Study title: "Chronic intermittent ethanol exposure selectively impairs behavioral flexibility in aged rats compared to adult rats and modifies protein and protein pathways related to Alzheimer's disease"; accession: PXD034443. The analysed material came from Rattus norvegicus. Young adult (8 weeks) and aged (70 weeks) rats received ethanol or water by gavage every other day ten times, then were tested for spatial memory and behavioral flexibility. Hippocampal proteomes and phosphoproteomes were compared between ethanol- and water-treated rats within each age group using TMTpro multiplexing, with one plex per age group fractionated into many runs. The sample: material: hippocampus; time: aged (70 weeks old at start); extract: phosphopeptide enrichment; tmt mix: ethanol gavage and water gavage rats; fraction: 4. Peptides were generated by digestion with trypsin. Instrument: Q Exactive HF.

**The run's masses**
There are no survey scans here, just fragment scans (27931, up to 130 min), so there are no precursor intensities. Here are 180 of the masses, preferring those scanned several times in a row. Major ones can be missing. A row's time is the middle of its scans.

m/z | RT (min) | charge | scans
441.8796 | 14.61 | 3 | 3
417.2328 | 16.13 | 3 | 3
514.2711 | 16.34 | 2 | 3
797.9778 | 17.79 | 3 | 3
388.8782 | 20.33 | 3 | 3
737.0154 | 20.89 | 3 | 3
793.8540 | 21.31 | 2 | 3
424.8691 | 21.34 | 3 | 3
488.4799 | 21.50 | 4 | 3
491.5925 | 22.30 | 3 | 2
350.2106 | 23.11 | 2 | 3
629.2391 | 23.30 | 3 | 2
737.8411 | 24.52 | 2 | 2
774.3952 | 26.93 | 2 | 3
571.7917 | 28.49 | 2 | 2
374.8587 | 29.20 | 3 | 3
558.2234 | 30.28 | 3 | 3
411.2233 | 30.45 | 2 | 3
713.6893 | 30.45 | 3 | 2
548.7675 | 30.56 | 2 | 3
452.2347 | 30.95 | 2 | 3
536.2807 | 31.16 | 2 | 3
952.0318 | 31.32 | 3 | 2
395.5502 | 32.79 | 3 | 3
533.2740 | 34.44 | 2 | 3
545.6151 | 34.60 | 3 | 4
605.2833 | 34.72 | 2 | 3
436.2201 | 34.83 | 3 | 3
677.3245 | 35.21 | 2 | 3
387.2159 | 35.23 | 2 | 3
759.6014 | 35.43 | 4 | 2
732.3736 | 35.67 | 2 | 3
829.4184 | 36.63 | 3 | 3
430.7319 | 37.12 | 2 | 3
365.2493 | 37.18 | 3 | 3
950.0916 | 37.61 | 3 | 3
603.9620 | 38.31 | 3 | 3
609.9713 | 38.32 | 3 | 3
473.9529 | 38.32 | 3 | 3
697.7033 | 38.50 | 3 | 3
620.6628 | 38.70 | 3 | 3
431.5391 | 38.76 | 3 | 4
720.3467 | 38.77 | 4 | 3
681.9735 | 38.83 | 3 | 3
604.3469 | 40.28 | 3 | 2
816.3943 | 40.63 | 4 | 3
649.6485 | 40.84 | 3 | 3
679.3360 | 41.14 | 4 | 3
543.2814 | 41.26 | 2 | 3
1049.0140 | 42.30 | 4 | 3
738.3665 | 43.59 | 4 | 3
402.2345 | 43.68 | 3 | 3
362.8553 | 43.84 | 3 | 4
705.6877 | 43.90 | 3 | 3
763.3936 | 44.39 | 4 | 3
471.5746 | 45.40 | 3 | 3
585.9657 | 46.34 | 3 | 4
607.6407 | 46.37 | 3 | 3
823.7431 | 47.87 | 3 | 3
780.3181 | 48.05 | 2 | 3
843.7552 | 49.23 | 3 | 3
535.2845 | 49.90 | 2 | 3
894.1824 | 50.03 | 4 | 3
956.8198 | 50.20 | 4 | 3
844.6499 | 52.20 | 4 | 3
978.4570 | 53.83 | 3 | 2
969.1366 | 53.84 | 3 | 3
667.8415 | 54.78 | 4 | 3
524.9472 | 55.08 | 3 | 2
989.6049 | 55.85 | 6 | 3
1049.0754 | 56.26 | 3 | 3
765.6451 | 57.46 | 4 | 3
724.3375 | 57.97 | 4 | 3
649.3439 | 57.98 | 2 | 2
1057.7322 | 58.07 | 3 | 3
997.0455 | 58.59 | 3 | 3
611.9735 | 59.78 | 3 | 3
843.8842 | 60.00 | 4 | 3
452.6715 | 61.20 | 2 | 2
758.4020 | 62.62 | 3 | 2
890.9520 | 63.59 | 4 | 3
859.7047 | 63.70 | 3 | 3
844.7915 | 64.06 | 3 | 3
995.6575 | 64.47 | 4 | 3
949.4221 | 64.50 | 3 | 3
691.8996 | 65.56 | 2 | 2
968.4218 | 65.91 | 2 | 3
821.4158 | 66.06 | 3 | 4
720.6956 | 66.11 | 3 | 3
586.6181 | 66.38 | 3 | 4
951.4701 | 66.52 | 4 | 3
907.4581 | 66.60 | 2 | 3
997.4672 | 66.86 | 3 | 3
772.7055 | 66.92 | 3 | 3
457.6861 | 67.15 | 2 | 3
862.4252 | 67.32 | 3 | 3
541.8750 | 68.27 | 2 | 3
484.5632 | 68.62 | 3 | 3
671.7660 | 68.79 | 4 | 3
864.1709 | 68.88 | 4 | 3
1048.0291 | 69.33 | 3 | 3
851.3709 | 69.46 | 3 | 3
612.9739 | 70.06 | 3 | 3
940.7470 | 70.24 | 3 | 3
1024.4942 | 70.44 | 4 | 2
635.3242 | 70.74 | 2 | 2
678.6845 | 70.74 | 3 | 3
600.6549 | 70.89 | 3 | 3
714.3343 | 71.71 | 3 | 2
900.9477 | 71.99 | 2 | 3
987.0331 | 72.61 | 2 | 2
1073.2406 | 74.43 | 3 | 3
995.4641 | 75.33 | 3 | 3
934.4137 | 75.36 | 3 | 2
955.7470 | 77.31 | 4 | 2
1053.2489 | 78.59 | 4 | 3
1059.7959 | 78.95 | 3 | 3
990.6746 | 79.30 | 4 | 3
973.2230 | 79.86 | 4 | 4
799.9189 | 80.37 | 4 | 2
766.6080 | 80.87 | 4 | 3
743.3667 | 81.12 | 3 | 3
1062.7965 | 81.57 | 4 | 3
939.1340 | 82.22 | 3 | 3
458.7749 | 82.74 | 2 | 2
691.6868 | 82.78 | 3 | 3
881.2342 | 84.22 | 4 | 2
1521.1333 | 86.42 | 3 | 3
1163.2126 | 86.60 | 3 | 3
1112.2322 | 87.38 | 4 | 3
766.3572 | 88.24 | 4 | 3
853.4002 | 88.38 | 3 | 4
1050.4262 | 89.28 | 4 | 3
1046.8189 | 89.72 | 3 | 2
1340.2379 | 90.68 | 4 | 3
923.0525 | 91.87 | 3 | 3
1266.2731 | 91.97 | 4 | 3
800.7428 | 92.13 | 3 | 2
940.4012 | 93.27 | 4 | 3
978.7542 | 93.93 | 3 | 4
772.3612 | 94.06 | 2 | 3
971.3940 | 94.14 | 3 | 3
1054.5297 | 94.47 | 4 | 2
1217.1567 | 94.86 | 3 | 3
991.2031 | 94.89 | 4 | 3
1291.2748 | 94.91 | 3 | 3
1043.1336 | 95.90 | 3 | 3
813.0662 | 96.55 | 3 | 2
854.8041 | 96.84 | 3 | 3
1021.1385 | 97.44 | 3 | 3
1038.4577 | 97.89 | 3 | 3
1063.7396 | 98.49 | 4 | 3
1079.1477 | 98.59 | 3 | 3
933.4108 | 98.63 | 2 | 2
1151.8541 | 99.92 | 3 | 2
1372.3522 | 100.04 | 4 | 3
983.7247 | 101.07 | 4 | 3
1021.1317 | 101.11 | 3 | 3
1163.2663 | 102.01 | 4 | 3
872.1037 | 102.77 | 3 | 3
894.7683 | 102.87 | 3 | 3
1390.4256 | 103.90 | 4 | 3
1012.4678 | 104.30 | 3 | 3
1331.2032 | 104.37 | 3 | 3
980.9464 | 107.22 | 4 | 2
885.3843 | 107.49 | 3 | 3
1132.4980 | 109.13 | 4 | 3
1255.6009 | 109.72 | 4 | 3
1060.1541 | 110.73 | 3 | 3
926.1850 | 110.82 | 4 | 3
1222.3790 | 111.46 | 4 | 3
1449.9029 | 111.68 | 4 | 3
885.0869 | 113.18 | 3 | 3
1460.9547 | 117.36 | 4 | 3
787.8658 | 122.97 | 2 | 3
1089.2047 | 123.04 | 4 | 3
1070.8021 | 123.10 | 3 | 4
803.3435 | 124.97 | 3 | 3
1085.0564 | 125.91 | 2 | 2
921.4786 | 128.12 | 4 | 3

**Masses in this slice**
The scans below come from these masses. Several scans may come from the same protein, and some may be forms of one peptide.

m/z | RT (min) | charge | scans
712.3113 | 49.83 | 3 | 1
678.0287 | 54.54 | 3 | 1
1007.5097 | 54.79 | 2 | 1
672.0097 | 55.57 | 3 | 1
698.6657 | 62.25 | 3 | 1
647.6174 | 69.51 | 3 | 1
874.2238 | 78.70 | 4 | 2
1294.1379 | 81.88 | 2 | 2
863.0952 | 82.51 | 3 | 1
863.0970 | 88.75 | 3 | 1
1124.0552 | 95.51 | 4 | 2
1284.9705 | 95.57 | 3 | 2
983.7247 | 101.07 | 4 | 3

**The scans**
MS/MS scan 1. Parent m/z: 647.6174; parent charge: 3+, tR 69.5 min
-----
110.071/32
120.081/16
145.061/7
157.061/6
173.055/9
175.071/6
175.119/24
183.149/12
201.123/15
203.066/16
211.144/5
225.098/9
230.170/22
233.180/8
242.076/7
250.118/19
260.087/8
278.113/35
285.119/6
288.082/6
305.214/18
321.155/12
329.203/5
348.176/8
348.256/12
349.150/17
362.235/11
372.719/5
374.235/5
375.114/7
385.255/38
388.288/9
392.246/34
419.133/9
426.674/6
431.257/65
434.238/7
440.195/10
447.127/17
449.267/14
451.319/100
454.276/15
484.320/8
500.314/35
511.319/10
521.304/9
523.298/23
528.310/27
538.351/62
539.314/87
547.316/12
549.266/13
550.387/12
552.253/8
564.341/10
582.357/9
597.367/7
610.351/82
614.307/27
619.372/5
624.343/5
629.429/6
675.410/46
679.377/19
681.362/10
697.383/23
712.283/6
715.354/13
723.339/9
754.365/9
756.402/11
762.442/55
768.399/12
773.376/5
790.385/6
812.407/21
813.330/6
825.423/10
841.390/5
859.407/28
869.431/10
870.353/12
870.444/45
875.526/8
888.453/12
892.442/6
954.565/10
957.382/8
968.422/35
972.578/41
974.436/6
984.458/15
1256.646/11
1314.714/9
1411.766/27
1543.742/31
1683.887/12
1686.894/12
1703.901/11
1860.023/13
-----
Identified fragments: {"b2": 539.31, "b3": 610.35, "y3": 385.26, "b1": 392.25, "y8-H3PO4": 859.41, "y5-H3PO4": 614.31, "y1": 175.12, "b4": 697.38, "b5": 812.41, "b4-H2O": 679.38, "intact tag": 305.21, "imm. F": 120.08, "y4-H3PO4": 454.28, "b7": 984.46, "y6-H3PO4": 715.35, "y7": 870.35, "a2": 511.32, "b6": 869.43, "b2-H2O": 521.30, "a3": 582.36, "y8": 957.38, "y4": 552.25, "int SDG": 260.09, "int SDGD": 375.11, "int SDG-H2O": 242.08, "y5": 712.28, "int DGD": 288.08, "y6": 813.33, "y7-H2O++": 426.67, "y9-H3PO4": 974.44}
Candidate: (+304.21)-SFASDGDSGTC(+57.02)S(+79.97)PLR
Match probability: 99%
Source protein: Alpha-adducin (Add1, Q63028)

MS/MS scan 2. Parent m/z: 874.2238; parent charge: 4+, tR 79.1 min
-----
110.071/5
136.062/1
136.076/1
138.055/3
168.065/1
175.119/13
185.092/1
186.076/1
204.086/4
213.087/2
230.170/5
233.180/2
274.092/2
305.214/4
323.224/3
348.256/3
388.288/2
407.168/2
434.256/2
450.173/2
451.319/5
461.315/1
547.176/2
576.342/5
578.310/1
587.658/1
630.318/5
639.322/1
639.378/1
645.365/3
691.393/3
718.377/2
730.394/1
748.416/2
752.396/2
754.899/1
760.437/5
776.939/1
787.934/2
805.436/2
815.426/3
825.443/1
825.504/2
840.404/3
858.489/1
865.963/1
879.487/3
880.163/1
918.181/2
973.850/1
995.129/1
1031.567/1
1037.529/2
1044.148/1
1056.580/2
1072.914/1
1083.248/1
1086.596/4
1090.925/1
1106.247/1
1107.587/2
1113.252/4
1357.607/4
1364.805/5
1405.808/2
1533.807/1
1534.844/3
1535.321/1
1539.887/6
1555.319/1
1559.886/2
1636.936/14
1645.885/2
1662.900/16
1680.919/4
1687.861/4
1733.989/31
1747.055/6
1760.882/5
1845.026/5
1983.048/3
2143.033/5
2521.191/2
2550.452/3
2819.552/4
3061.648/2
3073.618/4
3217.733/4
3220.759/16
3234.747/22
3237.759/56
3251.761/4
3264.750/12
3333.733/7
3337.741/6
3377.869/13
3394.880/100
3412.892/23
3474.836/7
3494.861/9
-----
Identified fragments: {"y12": 1733.99, "b9-H3PO4": 1662.90, "y11": 1636.94, "y1": 175.12, "y10": 1539.89, "b9": 1760.88, "y6": 760.44, "b2": 576.34, "y13-NH3": 1845.03, "b18-H2O": 3073.62, "intact tag": 305.21, "b3-H3PO4": 645.37, "b8-H3PO4": 1534.84, "b7-H3PO4": 1405.81, "b7++": 752.40, "y12-H2O++": 858.49, "b6-H3PO4++": 639.38, "imm. Y": 136.08, "b1": 461.32}
Candidate: (+304.21)-RDS(+79.97)AEK(+304.21)QEQPPPSYK(+304.21)PLFLDR
Match probability: 99%
Source protein: Proline-rich protein 7 (Prr7, P0C6T3)

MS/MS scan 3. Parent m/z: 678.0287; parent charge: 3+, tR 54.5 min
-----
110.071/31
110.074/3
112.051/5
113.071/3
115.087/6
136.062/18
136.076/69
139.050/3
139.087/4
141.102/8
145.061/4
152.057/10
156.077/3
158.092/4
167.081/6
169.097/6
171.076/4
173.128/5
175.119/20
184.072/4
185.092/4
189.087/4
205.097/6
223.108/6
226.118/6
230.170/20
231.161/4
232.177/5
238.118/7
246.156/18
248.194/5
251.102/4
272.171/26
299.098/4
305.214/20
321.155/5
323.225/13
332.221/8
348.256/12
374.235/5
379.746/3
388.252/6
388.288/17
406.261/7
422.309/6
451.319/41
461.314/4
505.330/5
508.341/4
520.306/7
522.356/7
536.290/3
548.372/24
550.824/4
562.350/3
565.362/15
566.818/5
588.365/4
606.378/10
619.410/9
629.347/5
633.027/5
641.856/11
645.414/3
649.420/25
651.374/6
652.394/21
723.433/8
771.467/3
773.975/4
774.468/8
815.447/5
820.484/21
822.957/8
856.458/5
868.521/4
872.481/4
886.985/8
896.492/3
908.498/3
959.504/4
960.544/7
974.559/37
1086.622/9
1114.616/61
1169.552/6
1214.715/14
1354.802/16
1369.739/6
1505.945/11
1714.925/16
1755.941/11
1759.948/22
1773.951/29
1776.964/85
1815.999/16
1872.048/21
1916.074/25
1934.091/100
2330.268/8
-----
Identified fragments: {"b8-H3PO4": 1114.62, "y1": 451.32, "b6": 974.56, "y4": 652.39, "y6": 820.48, "intact tag": 305.21, "y3": 565.36, "b10-H3PO4++": 641.86, "y5": 723.43, "y8-H3PO4": 960.54, "b11-H3PO4": 1369.74, "y2": 508.34, "b1": 461.31, "b1++": 231.16, "b4++": 379.75}
Candidate: (+304.21)-RLPSTDAS(+79.97)PASGGK(+304.21)
Match probability: 99%
Source protein: RAB22A, member RAS oncogene family (Predicted), isoform CRA_b (Rab22a, A0A9K3Y893)

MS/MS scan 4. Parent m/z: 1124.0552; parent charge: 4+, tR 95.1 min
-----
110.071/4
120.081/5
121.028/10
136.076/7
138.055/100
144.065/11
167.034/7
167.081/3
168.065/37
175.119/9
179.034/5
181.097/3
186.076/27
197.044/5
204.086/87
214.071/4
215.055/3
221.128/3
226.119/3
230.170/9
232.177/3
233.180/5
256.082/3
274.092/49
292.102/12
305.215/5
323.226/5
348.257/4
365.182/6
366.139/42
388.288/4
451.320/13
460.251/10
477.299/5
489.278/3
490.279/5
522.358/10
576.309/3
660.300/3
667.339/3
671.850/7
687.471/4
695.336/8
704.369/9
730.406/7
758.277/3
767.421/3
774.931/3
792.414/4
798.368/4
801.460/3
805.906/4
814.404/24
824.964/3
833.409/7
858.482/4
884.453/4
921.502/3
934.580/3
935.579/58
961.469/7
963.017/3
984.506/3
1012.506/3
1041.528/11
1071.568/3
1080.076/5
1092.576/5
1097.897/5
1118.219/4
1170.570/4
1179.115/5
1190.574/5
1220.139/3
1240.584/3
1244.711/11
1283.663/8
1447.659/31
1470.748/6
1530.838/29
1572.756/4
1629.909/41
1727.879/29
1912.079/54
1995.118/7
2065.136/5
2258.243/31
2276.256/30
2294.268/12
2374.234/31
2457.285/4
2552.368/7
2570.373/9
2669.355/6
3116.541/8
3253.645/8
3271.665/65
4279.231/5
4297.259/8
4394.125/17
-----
Identified fragments: {"b3-H3PO4": 935.58, "y15": 1912.08, "b10-H3PO4": 1629.91, "y19": 2374.23, "y19-H3PO4": 2276.26, "b9-H3PO4": 1530.84, "b10": 1727.88, "y7": 814.40, "y10": 1041.53, "b6-H3PO4": 1244.71, "y4": 460.25, "y1": 175.12, "y12": 1283.66, "y16-H3PO4": 1995.12, "b8-H3PO4++": 730.41, "b6++": 671.85, "b7": 1470.75, "intact tag": 305.22, "y19-NH3++": 1179.12, "y20-H3PO4": 2457.29, "b9-H2O++": 805.91, "y13++": 858.48, "y11": 1170.57, "y9": 984.51}
Candidate: (+304.21)-EK(+304.21)S(+79.97)PPDQSAVPNT(+79.97)PPST(+79.97)PVK(+304.21)LEGGLPQEPTSR
Match probability: 90%
Competing matches: (+304.21)-EK(+304.21)S(+79.97)PPDQSAVPNT(+79.97)PPS(+79.97)TPVK(+304.21)LEGGLPQEPTSR - 5%
The site of the modification is ambiguous.
Source protein: Alpha-adducin (Add1, Q63028)

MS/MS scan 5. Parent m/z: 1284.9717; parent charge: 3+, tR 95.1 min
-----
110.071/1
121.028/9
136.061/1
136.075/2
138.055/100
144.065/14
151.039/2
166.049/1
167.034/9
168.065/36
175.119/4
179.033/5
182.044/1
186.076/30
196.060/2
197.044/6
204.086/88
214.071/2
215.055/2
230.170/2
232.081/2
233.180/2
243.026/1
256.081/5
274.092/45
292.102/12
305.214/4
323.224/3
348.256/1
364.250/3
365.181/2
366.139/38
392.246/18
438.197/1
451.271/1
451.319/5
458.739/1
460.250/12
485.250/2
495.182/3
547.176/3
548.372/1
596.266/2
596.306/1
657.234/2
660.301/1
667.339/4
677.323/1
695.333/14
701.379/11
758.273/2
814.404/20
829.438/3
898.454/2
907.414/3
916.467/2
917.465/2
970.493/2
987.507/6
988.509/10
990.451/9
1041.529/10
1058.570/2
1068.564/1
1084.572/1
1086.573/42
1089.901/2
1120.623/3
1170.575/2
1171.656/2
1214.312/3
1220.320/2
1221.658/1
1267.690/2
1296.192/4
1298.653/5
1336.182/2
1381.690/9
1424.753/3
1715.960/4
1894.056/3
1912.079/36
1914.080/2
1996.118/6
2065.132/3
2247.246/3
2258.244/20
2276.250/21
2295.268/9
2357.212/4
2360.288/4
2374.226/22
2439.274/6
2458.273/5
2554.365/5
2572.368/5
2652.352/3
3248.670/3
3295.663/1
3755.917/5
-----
Against scan 4, the neutral mass is about 640.30 Da lighter. Recurring here: scan 4's y1, y4, y7, y10, y11, y15 and y19.
Identified fragments: {"b8": 1086.57, "y15": 1912.08, "y19": 2374.23, "y19-H3PO4": 2276.25, "y7": 814.40, "b1": 392.25, "y4": 460.25, "b4": 701.38, "y10": 1041.53, "b11-H3PO4": 1381.69, "b7": 987.51, "b10": 1298.65, "y19-NH3": 2357.21, "y1": 175.12, "intact tag": 305.21, "y13": 1715.96, "b5": 829.44, "a1": 364.25, "y15-H2O": 1894.06, "b6-H2O": 898.45, "int PPDQSA": 596.27, "y11": 1170.58, "b6 iso1": 917.47, "b6": 916.47, "int PPDQ": 438.20, "b26-H3PO4": 3295.66, "b8-H2O": 1068.56}
Candidate: (+304.21)-SPPDQSAVPN(+0.98)T(+79.97)PPS(+79.97)TPVK(+304.21)LEGGLPQEPTSR
Match probability: 90%
Source protein: Alpha-adducin (Add1, Q63028)

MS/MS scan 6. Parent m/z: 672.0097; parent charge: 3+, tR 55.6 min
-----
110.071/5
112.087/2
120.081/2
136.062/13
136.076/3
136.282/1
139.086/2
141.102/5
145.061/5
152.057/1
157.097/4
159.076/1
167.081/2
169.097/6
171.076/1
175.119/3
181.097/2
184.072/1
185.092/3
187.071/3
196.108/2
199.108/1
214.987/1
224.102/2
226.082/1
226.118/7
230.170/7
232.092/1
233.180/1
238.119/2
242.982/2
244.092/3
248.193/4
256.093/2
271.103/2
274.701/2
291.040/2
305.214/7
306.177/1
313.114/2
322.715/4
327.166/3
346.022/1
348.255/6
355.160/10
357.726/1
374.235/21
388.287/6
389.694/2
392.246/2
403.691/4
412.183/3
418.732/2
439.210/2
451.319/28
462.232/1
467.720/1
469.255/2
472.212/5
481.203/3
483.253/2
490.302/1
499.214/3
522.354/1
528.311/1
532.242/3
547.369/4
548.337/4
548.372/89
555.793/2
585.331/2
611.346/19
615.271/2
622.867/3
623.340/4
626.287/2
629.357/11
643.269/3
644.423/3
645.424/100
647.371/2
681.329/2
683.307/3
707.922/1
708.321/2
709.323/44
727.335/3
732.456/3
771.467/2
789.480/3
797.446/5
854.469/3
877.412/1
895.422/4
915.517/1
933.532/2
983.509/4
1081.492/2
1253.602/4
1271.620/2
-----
Identified fragments: {"y3": 645.42, "y2": 548.37, "b4-H2O": 709.32, "y1": 451.32, "b4-H3PO4": 629.36, "int PAGE": 355.16, "int PAG": 226.12, "intact tag": 305.21, "int PA": 169.10, "b6-H3PO4": 797.45, "int PA-CO": 141.10, "int GS": 145.06, "b1": 472.21, "b6": 895.42, "b8-H3PO4": 983.51, "int SP-CO": 157.10, "int PAGEG": 412.18, "b4": 727.34, "int GTPA": 327.17, "y4": 732.46, "int SP": 185.09, "int GEG": 244.09, "b7-H3PO4": 854.47, "int PAGEGS": 499.21, "y5": 789.48, "int GE": 187.07, "y7": 933.53, "b8": 1081.49, "b3": 626.29, "b12-H3PO4": 1271.62, "y5-H2O": 771.47, "int TP-H2O": 181.10, "int SP-H2O": 167.08, "b3-H3PO4": 528.31, "int GEG-H2O": 226.08, "y7-H2O": 915.52, "int GT": 159.08, "b6-H2O": 877.41, "int TP": 199.11, "int SGS": 232.09, "y4-H2O++": 357.73}
Candidate: (+304.21)-S(+79.97)PGTPAGEGSGSPPK(+304.21)
Match probability: 99%
Source protein: Alpha-adducin (Add1, Q63028)

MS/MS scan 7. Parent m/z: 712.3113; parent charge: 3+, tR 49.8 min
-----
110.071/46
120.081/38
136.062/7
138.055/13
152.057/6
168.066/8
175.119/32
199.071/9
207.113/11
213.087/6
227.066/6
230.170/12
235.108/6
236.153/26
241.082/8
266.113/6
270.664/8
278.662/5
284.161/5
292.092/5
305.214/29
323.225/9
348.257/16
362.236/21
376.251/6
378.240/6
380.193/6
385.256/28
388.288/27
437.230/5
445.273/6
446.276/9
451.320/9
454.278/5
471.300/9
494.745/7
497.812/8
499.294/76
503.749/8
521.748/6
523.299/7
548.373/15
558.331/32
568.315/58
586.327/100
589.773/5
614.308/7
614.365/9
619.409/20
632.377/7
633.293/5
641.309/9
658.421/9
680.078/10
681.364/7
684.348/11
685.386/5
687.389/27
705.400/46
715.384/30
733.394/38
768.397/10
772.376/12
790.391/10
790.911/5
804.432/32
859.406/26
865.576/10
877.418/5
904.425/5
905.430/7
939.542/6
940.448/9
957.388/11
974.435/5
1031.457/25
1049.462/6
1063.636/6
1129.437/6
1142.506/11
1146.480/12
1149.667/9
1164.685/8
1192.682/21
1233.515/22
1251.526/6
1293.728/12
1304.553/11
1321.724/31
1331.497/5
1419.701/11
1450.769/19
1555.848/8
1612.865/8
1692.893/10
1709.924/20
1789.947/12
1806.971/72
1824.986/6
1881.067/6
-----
Against scan 1, this peptide measures about 194.08 Da heavier. Shared peaks include that scan's y1, y3 and y8. Shifted by that mass: that scan's b1 to 586.33 (b3 here), b2 to 733.39 (b4 here), b3 to 804.43 (b5 here).
Identified fragments: {"b3": 586.33, "b2": 499.29, "b3-H2O": 568.32, "a4": 705.40, "imm. H": 110.07, "imm. F": 120.08, "b4": 733.39, "b5": 804.43, "y1": 175.12, "a3": 558.33, "b4-H2O": 715.38, "intact tag": 305.21, "y3": 385.26, "y8-H3PO4": 859.41, "y10-H3PO4": 1031.46, "y12-H3PO4": 1233.52, "b1": 362.24, "y11-H3PO4": 1146.48, "y7-H3PO4": 772.38, "y13-H3PO4": 1304.55, "y8": 957.39, "int SF-CO": 207.11, "a2": 471.30, "b7++": 503.75, "b7-H2O++": 494.75, "y5-H3PO4": 614.31, "y10": 1129.44, "int SF": 235.11, "y9-H3PO4": 974.44, "y4-H3PO4": 454.28, "y12": 1331.50, "b10++": 633.29, "b9++": 589.77, "b6-H2O++": 437.23}
Candidate: (+304.21)-GHSFASDGDSGTC(+57.02)S(+79.97)PLR
Match probability: 98%
Source protein: Alpha-adducin (Add1, Q63028)

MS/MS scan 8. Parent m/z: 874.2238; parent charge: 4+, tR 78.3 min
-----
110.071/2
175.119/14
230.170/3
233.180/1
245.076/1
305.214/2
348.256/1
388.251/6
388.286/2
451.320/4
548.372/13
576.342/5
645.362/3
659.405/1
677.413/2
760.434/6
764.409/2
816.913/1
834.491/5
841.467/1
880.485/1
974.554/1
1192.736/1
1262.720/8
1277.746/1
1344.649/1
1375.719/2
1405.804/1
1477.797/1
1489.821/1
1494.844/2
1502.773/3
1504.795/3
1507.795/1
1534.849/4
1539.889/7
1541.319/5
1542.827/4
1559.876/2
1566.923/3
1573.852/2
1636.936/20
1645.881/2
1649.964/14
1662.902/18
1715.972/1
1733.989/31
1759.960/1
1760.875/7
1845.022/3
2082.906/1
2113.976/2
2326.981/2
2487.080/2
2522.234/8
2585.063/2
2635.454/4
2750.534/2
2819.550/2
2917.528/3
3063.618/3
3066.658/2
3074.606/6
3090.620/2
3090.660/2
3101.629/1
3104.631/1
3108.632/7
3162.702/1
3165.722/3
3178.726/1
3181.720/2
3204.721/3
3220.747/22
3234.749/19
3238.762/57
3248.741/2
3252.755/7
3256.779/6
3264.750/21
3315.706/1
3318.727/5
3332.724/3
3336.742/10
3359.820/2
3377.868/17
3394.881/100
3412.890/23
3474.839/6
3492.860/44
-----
The same precursor as scan 2. Recurring here: that scan's b2, b9, y1, y6, y10, y11 and y12.
Identified fragments: {"y12": 1733.99, "y11": 1636.94, "b9-H3PO4": 1662.90, "y1": 175.12, "b9": 1760.88, "y10": 1539.89, "y6": 760.43, "b18-NH3": 3074.61, "b2": 576.34, "b8-H3PO4": 1534.85, "b3-H3PO4": 645.36, "y13-NH3": 1845.02, "b19": 3204.72, "intact tag": 305.21, "b6": 1375.72, "b8++": 816.91, "y12-H2O": 1715.97, "b7-H3PO4": 1405.80, "b6-H3PO4": 1277.75, "b10-H3PO4++": 880.49, "y7": 1192.74, "b10-H3PO4": 1759.96}
Candidate: (+304.21)-RDS(+79.97)AEK(+304.21)QEQPPPSYK(+304.21)PLFLDR
Match probability: 99%
Source protein: Proline-rich protein 7 (Prr7, P0C6T3)

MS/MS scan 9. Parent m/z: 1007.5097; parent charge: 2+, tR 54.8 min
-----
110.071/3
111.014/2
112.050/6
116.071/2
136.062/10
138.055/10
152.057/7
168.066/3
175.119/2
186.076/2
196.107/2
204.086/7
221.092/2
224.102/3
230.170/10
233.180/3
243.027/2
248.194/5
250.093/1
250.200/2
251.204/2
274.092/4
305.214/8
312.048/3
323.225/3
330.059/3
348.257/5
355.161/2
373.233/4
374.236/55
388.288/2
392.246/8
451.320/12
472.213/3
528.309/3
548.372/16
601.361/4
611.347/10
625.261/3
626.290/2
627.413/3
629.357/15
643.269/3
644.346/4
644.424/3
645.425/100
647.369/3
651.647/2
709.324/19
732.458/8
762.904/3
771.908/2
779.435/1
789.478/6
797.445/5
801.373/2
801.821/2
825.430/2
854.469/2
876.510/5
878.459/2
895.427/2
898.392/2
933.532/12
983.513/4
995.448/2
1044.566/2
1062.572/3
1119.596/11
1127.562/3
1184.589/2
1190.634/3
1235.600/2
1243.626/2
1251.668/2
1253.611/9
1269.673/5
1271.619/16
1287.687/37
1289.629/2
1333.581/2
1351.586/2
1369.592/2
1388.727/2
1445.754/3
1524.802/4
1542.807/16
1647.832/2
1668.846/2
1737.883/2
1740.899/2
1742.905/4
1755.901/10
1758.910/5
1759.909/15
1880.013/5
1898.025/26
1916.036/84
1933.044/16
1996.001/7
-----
Same neutral mass as scan 6, in a different charge state. Shared peaks include scan 6's b3, b6, y1, y2, y3, y4, y5 and y7.
Identified fragments: {"y3": 645.43, "y11": 1287.69, "b4-H2O": 709.32, "b12-H3PO4": 1271.62, "y2": 548.37, "y14": 1542.81, "b4-H3PO4": 629.36, "y1": 451.32, "y7": 933.53, "y9": 1119.60, "intact tag": 305.21, "y4": 732.46, "y5": 789.48, "y11-H2O": 1269.67, "b6-H3PO4": 797.45, "y6": 876.51, "y14-H2O": 1524.80, "b8-H3PO4": 983.51, "y11++": 644.35, "y3-H2O": 627.41, "y10": 1190.63, "b1": 472.21, "y13": 1445.75, "b3-H3PO4": 528.31, "y14-H2O++": 762.90, "b10-H3PO4": 1127.56, "y8": 1062.57, "b7-H3PO4": 854.47, "y14++": 771.91, "int PAGE": 355.16, "b11-H3PO4": 1184.59, "b12-H2O": 1351.59, "b3": 626.29, "b6": 895.43, "y8-H2O": 1044.57, "y12": 1388.73, "b12": 1369.59}
Candidate: (+304.21)-S(+79.97)PGTPAGEGSGSPPK(+304.21)
Match probability: 99%
Source protein: Alpha-adducin (Add1, Q63028)

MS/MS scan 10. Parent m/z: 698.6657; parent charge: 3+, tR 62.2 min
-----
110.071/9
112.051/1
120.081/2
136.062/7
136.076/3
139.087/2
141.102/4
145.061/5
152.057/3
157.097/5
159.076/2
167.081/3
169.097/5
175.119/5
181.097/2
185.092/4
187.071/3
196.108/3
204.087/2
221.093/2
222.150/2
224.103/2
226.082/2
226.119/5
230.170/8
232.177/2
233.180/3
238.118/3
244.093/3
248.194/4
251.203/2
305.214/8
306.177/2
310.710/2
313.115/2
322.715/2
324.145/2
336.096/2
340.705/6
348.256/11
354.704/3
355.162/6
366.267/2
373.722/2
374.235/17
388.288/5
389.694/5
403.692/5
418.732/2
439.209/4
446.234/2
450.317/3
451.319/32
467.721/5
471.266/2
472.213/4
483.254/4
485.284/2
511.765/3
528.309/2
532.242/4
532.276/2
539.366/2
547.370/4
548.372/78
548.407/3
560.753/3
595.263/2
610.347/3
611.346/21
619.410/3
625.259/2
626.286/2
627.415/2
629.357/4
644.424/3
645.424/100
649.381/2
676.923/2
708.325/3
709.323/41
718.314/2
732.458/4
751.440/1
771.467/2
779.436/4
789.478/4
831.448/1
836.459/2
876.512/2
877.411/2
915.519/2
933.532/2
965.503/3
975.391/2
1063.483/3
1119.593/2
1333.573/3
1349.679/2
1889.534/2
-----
Compared with scan 6, this peptide measures about 79.97 Da heavier. Shared peaks include that scan's b1, b3, y1, y2, y3, y4, y5 and y7. Moved by the same mass: that scan's b6 to 975.39.
Identified fragments: {"y3": 645.42, "y2": 548.37, "b4-H3PO4": 709.32, "y1": 451.32, "intact tag": 305.21, "int PAGE": 355.16, "int SP-CO": 157.10, "int PAG": 226.12, "int GS": 145.06, "int PA": 169.10, "y4": 732.46, "y5": 789.48, "b1": 472.21, "int PA-CO": 141.10, "int SP": 185.09, "int GE": 187.07, "int SP-H2O": 167.08, "int GEG": 244.09, "b8-H3PO4": 1063.48, "b6-H3PO4": 877.41, "b3-H3PO4": 528.31, "int PGT(+79.97)": 336.10, "y7": 933.53, "int GEG-H2O": 226.08, "y9": 1119.59, "y6": 876.51, "y3-H2O": 627.42, "y7-H2O": 915.52, "b3": 626.29, "y5-H2O": 771.47, "b6": 975.39, "int GE-CO": 159.08}
Candidate: (+304.21)-S(+79.97)PGT(+79.97)PAGEGSGSPPK(+304.21)
Match probability: 99%
Source protein: Alpha-adducin (Add1, Q63028)

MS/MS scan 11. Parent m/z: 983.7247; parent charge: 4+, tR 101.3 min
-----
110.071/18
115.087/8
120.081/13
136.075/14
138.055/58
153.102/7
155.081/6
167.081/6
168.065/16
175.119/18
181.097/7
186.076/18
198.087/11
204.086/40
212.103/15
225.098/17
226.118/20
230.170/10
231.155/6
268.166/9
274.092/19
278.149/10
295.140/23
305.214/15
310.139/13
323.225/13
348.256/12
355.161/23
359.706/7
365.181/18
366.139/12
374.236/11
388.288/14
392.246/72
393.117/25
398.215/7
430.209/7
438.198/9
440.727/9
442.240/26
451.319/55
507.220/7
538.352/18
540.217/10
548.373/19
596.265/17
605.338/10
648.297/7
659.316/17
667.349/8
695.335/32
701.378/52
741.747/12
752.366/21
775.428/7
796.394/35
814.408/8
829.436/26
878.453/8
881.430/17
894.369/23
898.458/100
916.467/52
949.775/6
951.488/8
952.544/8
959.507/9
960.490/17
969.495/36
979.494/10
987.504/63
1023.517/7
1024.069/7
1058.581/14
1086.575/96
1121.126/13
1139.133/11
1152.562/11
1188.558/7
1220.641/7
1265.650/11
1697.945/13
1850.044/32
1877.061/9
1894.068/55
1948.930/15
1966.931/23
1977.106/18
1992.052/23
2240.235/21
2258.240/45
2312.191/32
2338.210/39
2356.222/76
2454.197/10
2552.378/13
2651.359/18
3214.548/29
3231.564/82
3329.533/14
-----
Identified fragments: {"y13++": 898.46, "b8": 1086.58, "y19-H3PO4": 2356.22, "b1": 392.25, "b7": 987.50, "y15-H3PO4": 1894.07, "b6": 916.47, "b4": 701.38, "b7-H2O": 969.50, "y7-H3PO4": 796.39, "b5": 829.44, "y4-H3PO4": 442.24, "int PNT(+79.97)": 393.12, "int PQE": 355.16, "y7": 894.37, "y15": 1992.05, "int PQ": 226.12, "y1": 175.12, "int PPDQSA": 596.27, "int PN": 212.10, "intact tag": 305.21, "a8": 1058.58, "int PPD": 310.14, "y13-H3PO4": 1697.95, "y11-H3PO4": 1152.56, "y12-H3PO4": 1265.65, "y19": 2454.20, "y4": 540.22, "int PPDQ": 438.20, "a7": 959.51, "int AVP": 268.17, "y10-H3PO4": 1023.52}
Candidate: (+304.21)-SPPDQSAVPNT(+79.97)PPST(+79.97)PVK(+304.21)LEGGLPQEPTS(+79.97)R
Match probability: 50%
Competing matches: (+304.21)-SPPDQSAVPNT(+79.97)PPS(+79.97)TPVK(+304.21)LEGGLPQEPTS(+79.97)R - 20%; (+304.21)-SPPDQSAVPNT(+79.97)PPST(+79.97)PVK(+304.21)LEGGLPQEPT(+79.97)SR - 20%; (+304.21)-SPPDQSAVPNT(+79.97)PPS(+79.97)TPVK(+304.21)LEGGLPQEPT(+79.97)SR - 5%
The site of the modification is ambiguous.
Source protein: Alpha-adducin (Add1, Q63028)

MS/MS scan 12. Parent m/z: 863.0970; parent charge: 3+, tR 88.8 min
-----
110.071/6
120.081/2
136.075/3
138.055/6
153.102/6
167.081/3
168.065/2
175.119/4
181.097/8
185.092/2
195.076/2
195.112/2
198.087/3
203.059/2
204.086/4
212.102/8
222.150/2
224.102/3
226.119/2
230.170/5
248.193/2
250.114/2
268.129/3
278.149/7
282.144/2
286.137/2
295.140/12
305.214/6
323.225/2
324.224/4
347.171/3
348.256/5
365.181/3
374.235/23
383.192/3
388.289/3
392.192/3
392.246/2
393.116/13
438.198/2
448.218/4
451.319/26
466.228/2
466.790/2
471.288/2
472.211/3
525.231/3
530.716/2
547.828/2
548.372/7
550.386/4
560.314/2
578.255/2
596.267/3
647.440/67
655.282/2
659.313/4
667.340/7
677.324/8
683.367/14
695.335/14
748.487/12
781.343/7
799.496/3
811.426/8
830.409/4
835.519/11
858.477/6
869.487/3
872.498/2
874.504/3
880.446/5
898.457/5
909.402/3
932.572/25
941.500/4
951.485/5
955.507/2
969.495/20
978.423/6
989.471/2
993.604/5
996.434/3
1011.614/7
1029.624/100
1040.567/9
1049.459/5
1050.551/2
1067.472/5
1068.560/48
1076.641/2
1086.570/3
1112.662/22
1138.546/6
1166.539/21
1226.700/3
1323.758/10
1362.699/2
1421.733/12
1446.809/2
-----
Identified fragments: {"y7": 1029.62, "y3": 647.44, "b8-H3PO4": 1068.56, "y1": 451.32, "y6": 932.57, "y8-H3PO4": 1112.66, "b8": 1166.54, "b7-H3PO4": 969.50, "b4-H3PO4": 683.37, "int PNT(+79.97)": 393.12, "y10": 1421.73, "y4": 748.49, "y5": 835.52, "y10-H3PO4": 1323.76, "int PN": 212.10, "b5-H3PO4": 811.43, "y7-H2O": 1011.61, "b4": 781.34, "b6-H2O": 978.42, "intact tag": 305.21, "a8": 1138.55, "b6-H3PO4": 898.46, "b7-H2O": 1049.46, "b7": 1067.47, "y2": 550.39, "y3++": 324.22, "int PPDQSA": 596.27, "int PS-H2O": 167.08, "b5": 909.40, "b6": 996.43, "b1": 472.21, "int PPDQS": 525.23, "int PPST": 383.19, "int PST-H2O": 268.13, "y9-H3PO4": 1226.70, "y6++": 466.79, "int PPS": 282.14, "int PP": 195.11, "int PST": 286.14, "b2-H3PO4": 471.29, "int PPDQ": 438.20, "int PS": 185.09}
Candidate: (+304.21)-S(+79.97)PPDQSAVPNT(+79.97)PPSTPVK(+304.21)
Match probability: 99%
Source protein: Alpha-adducin (Add1, Q63028)

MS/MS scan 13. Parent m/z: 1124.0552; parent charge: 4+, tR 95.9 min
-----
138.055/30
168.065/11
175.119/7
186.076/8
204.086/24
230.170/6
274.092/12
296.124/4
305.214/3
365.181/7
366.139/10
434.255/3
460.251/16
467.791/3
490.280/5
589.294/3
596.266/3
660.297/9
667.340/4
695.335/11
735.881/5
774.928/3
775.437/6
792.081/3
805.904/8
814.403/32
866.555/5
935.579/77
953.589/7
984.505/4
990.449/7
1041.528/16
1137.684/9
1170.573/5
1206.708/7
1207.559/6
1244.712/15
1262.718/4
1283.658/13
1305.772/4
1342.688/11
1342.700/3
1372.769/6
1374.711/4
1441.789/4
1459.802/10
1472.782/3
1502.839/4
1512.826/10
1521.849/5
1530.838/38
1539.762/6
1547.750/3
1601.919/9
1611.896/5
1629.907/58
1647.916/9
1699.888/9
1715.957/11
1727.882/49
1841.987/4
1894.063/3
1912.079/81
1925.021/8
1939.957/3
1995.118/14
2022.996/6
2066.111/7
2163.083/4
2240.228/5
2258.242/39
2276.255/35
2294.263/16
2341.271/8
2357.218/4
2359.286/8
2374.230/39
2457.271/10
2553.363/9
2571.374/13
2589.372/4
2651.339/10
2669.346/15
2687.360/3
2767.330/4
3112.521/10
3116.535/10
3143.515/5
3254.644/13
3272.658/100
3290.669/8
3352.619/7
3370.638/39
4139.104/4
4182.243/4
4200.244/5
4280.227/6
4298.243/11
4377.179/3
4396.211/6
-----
Same precursor as scan 4. Recurring here: that scan's y4, y7, y9, y10, y11, y12, y15 and y19.
Identified fragments: {"y15": 1912.08, "b3-H3PO4": 935.58, "b10-H3PO4": 1629.91, "b10": 1727.88, "y19": 2374.23, "b9-H3PO4": 1530.84, "y19-H3PO4": 2276.26, "y7": 814.40, "y4": 460.25, "y10": 1041.53, "b6-H3PO4": 1244.71, "y16-H3PO4": 1995.12, "y12": 1283.66, "y13": 1715.96, "b6": 1342.69, "b8-H3PO4": 1459.80, "y20-H3PO4": 2457.27, "a10": 1699.89, "b9-H2O++": 805.90, "y1": 175.12, "b8-H2O": 1539.76, "b7-H3PO4": 1372.77, "b2": 866.56, "y11": 1170.57, "b7++": 735.88, "y19-NH3": 2357.22, "y17-NH3": 2163.08, "y9": 984.51, "b1": 434.26, "int PPDQSA": 596.27, "y5": 589.29, "y15-H2O": 1894.06, "intact tag": 305.21, "y19+++": 792.08}
Candidate: (+304.21)-EK(+304.21)S(+79.97)PPDQSAVPNT(+79.97)PPST(+79.97)PVK(+304.21)LEGGLPQEPTSR
Match probability: 70%
Competing matches: (+304.21)-EK(+304.21)SPPDQS(+79.97)AVPNT(+79.97)PPST(+79.97)PVK(+304.21)LEGGLPQEPTSR - 20%
The site of the modification is ambiguous.
Source protein: Alpha-adducin (Add1, Q63028)

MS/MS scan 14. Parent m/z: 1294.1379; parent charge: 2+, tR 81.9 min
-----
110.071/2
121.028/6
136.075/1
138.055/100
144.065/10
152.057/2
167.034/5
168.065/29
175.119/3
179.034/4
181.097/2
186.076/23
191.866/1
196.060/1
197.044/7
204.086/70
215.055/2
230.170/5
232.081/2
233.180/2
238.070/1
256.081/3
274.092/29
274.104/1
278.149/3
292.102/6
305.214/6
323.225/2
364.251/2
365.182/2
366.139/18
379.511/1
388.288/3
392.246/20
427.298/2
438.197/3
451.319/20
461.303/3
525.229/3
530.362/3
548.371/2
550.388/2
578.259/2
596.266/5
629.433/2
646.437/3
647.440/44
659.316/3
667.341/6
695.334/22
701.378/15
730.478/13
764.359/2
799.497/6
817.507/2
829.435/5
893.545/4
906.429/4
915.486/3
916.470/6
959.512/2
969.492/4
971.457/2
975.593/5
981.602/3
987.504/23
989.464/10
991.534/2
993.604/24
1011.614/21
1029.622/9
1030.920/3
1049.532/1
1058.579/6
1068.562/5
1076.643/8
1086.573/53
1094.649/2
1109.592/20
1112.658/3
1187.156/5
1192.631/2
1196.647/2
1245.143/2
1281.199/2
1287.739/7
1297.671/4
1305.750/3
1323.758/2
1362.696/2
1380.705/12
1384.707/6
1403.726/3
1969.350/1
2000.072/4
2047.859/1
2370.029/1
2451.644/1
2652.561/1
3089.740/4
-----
Same neutral mass as scan 12, in a different charge state, but 7 min earlier. A modification may sit on another residue here, which would move the fragments between the two sites. Recurring here: that scan's y1, y2 and y3.
Identified fragments: {"b8": 1086.57, "y3": 647.44, "b7": 987.50, "y7-H3PO4": 1011.61, "b1": 392.25, "y1": 451.32, "y7": 1109.59, "b4": 701.38, "y4-H3PO4": 730.48, "b11-H3PO4": 1380.71, "a8": 1058.58, "intact tag": 305.21, "b6": 916.47, "b5": 829.44, "int PPDQSA": 596.27, "b8-H2O": 1068.56, "b10": 1297.67, "b7-H2O": 969.49, "int PPDQ": 438.20, "a2": 461.30, "y5": 915.49, "y10-H3PO4": 1403.73, "int PPDQS": 525.23, "a1": 364.25, "a7": 959.51, "y8-H3PO4": 1192.63, "y3-H2O": 629.43, "y2": 550.39, "y5-H3PO4": 817.51, "prec-H3PO4++": 1245.14, "y17-H3PO4++": 1049.53}
Candidate: (+304.21)-SPPDQSAVPNT(+79.97)PPST(+79.97)PVK(+304.21)
Match probability: 95%
Source protein: Alpha-adducin (Add1, Q63028)

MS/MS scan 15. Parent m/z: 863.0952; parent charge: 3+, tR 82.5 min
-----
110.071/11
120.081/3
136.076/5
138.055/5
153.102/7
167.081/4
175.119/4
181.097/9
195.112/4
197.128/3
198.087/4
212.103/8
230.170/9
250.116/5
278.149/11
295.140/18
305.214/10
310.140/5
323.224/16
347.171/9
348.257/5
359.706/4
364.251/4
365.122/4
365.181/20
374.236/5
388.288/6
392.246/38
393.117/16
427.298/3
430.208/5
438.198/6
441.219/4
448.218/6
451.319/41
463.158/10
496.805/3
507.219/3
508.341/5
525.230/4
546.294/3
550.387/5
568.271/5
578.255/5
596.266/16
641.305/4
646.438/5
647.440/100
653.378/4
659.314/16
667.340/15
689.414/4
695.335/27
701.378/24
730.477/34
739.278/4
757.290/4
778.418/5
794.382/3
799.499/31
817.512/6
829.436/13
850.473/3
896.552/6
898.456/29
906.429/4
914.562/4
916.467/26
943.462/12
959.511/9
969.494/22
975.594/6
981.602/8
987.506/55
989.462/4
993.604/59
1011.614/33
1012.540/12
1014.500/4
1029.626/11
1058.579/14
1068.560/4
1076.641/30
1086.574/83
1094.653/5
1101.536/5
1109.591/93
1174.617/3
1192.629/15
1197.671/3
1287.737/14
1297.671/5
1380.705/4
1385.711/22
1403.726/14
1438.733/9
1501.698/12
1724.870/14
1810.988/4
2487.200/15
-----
Same neutral mass as scan 14, at another charge. Recurring here: scan 14's b6, b7, b8, b10, y1, y2, y3 and y7.
Identified fragments: {"y3": 647.44, "y7": 1109.59, "b8": 1086.57, "b7": 987.51, "y1": 451.32, "b1": 392.25, "y4-H3PO4": 730.48, "y7-H3PO4": 1011.61, "b6-H2O": 898.46, "b6": 916.47, "b4": 701.38, "b7-H2O": 969.49, "int PPDQSA": 596.27, "int PNT(+79.97)": 393.12, "y8-H3PO4": 1192.63, "a8": 1058.58, "y10-H3PO4": 1403.73, "b5": 829.44, "y6": 1012.54, "y10": 1501.70, "int T(+79.97)PPS": 463.16, "intact tag": 305.21, "a7": 959.51, "int PN": 212.10, "int PPDQ": 438.20, "y5-H3PO4": 817.51, "y2": 550.39, "b10": 1297.67, "int PPD": 310.14, "b8-H2O": 1068.56, "a1": 364.25, "int PPDQS": 525.23, "b11-H3PO4": 1380.71, "y6-H3PO4": 914.56, "int PP": 195.11, "y7-H2O++": 546.29, "int VP": 197.13}
Candidate: (+304.21)-SPPDQSAVPNT(+79.97)PPST(+79.97)PVK(+304.21)
Match probability: 95%
Source protein: Alpha-adducin (Add1, Q63028)

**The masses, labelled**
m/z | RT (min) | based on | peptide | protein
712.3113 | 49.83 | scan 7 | (+304.21)-GHSFASDGDSGTC(+57.02)S(+79.97)PLR | Add1
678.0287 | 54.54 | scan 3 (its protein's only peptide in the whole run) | (+304.21)-RLPSTDAS(+79.97)PASGGK(+304.21) | Rab22a (rests on one peptide)
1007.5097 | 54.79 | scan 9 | (+304.21)-S(+79.97)PGTPAGEGSGSPPK(+304.21) | Add1
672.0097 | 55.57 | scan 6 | (+304.21)-S(+79.97)PGTPAGEGSGSPPK(+304.21) | Add1
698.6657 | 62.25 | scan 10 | (+304.21)-S(+79.97)PGT(+79.97)PAGEGSGSPPK(+304.21) | Add1
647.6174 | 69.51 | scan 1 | (+304.21)-SFASDGDSGTC(+57.02)S(+79.97)PLR | Add1
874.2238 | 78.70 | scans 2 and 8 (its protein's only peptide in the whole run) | (+304.21)-RDS(+79.97)AEK(+304.21)QEQPPPSYK(+304.21)PLFLDR | Prr7 (rests on one peptide)
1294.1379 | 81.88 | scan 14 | (+304.21)-SPPDQSAVPNT(+79.97)PPST(+79.97)PVK(+304.21) | Add1
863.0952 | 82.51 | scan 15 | (+304.21)-SPPDQSAVPNT(+79.97)PPST(+79.97)PVK(+304.21) | Add1
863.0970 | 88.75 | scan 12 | (+304.21)-S(+79.97)PPDQSAVPNT(+79.97)PPSTPVK(+304.21) | Add1
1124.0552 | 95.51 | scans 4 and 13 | (+304.21)-EK(+304.21)S(+79.97)PPDQSAVPNT(+79.97)PPST(+79.97)PVK(+304.21)LEGGLPQEPTSR (site uncertain) | Add1
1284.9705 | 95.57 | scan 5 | (+304.21)-SPPDQSAVPN(+0.98)T(+79.97)PPS(+79.97)TPVK(+304.21)LEGGLPQEPTSR | Add1
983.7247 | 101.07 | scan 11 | (+304.21)-SPPDQSAVPNT(+79.97)PPST(+79.97)PVK(+304.21)LEGGLPQEPTS(+79.97)R (site uncertain) | Add1

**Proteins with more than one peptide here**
- Scans 1, 4, 5, 6, 7, 9, 10, 11, 12, 13, 14 and 15: 6 peptides of Alpha-adducin (Add1, Q63028). These scans cover residues 355-369, 418-434 and 598-629 of its 735 residues.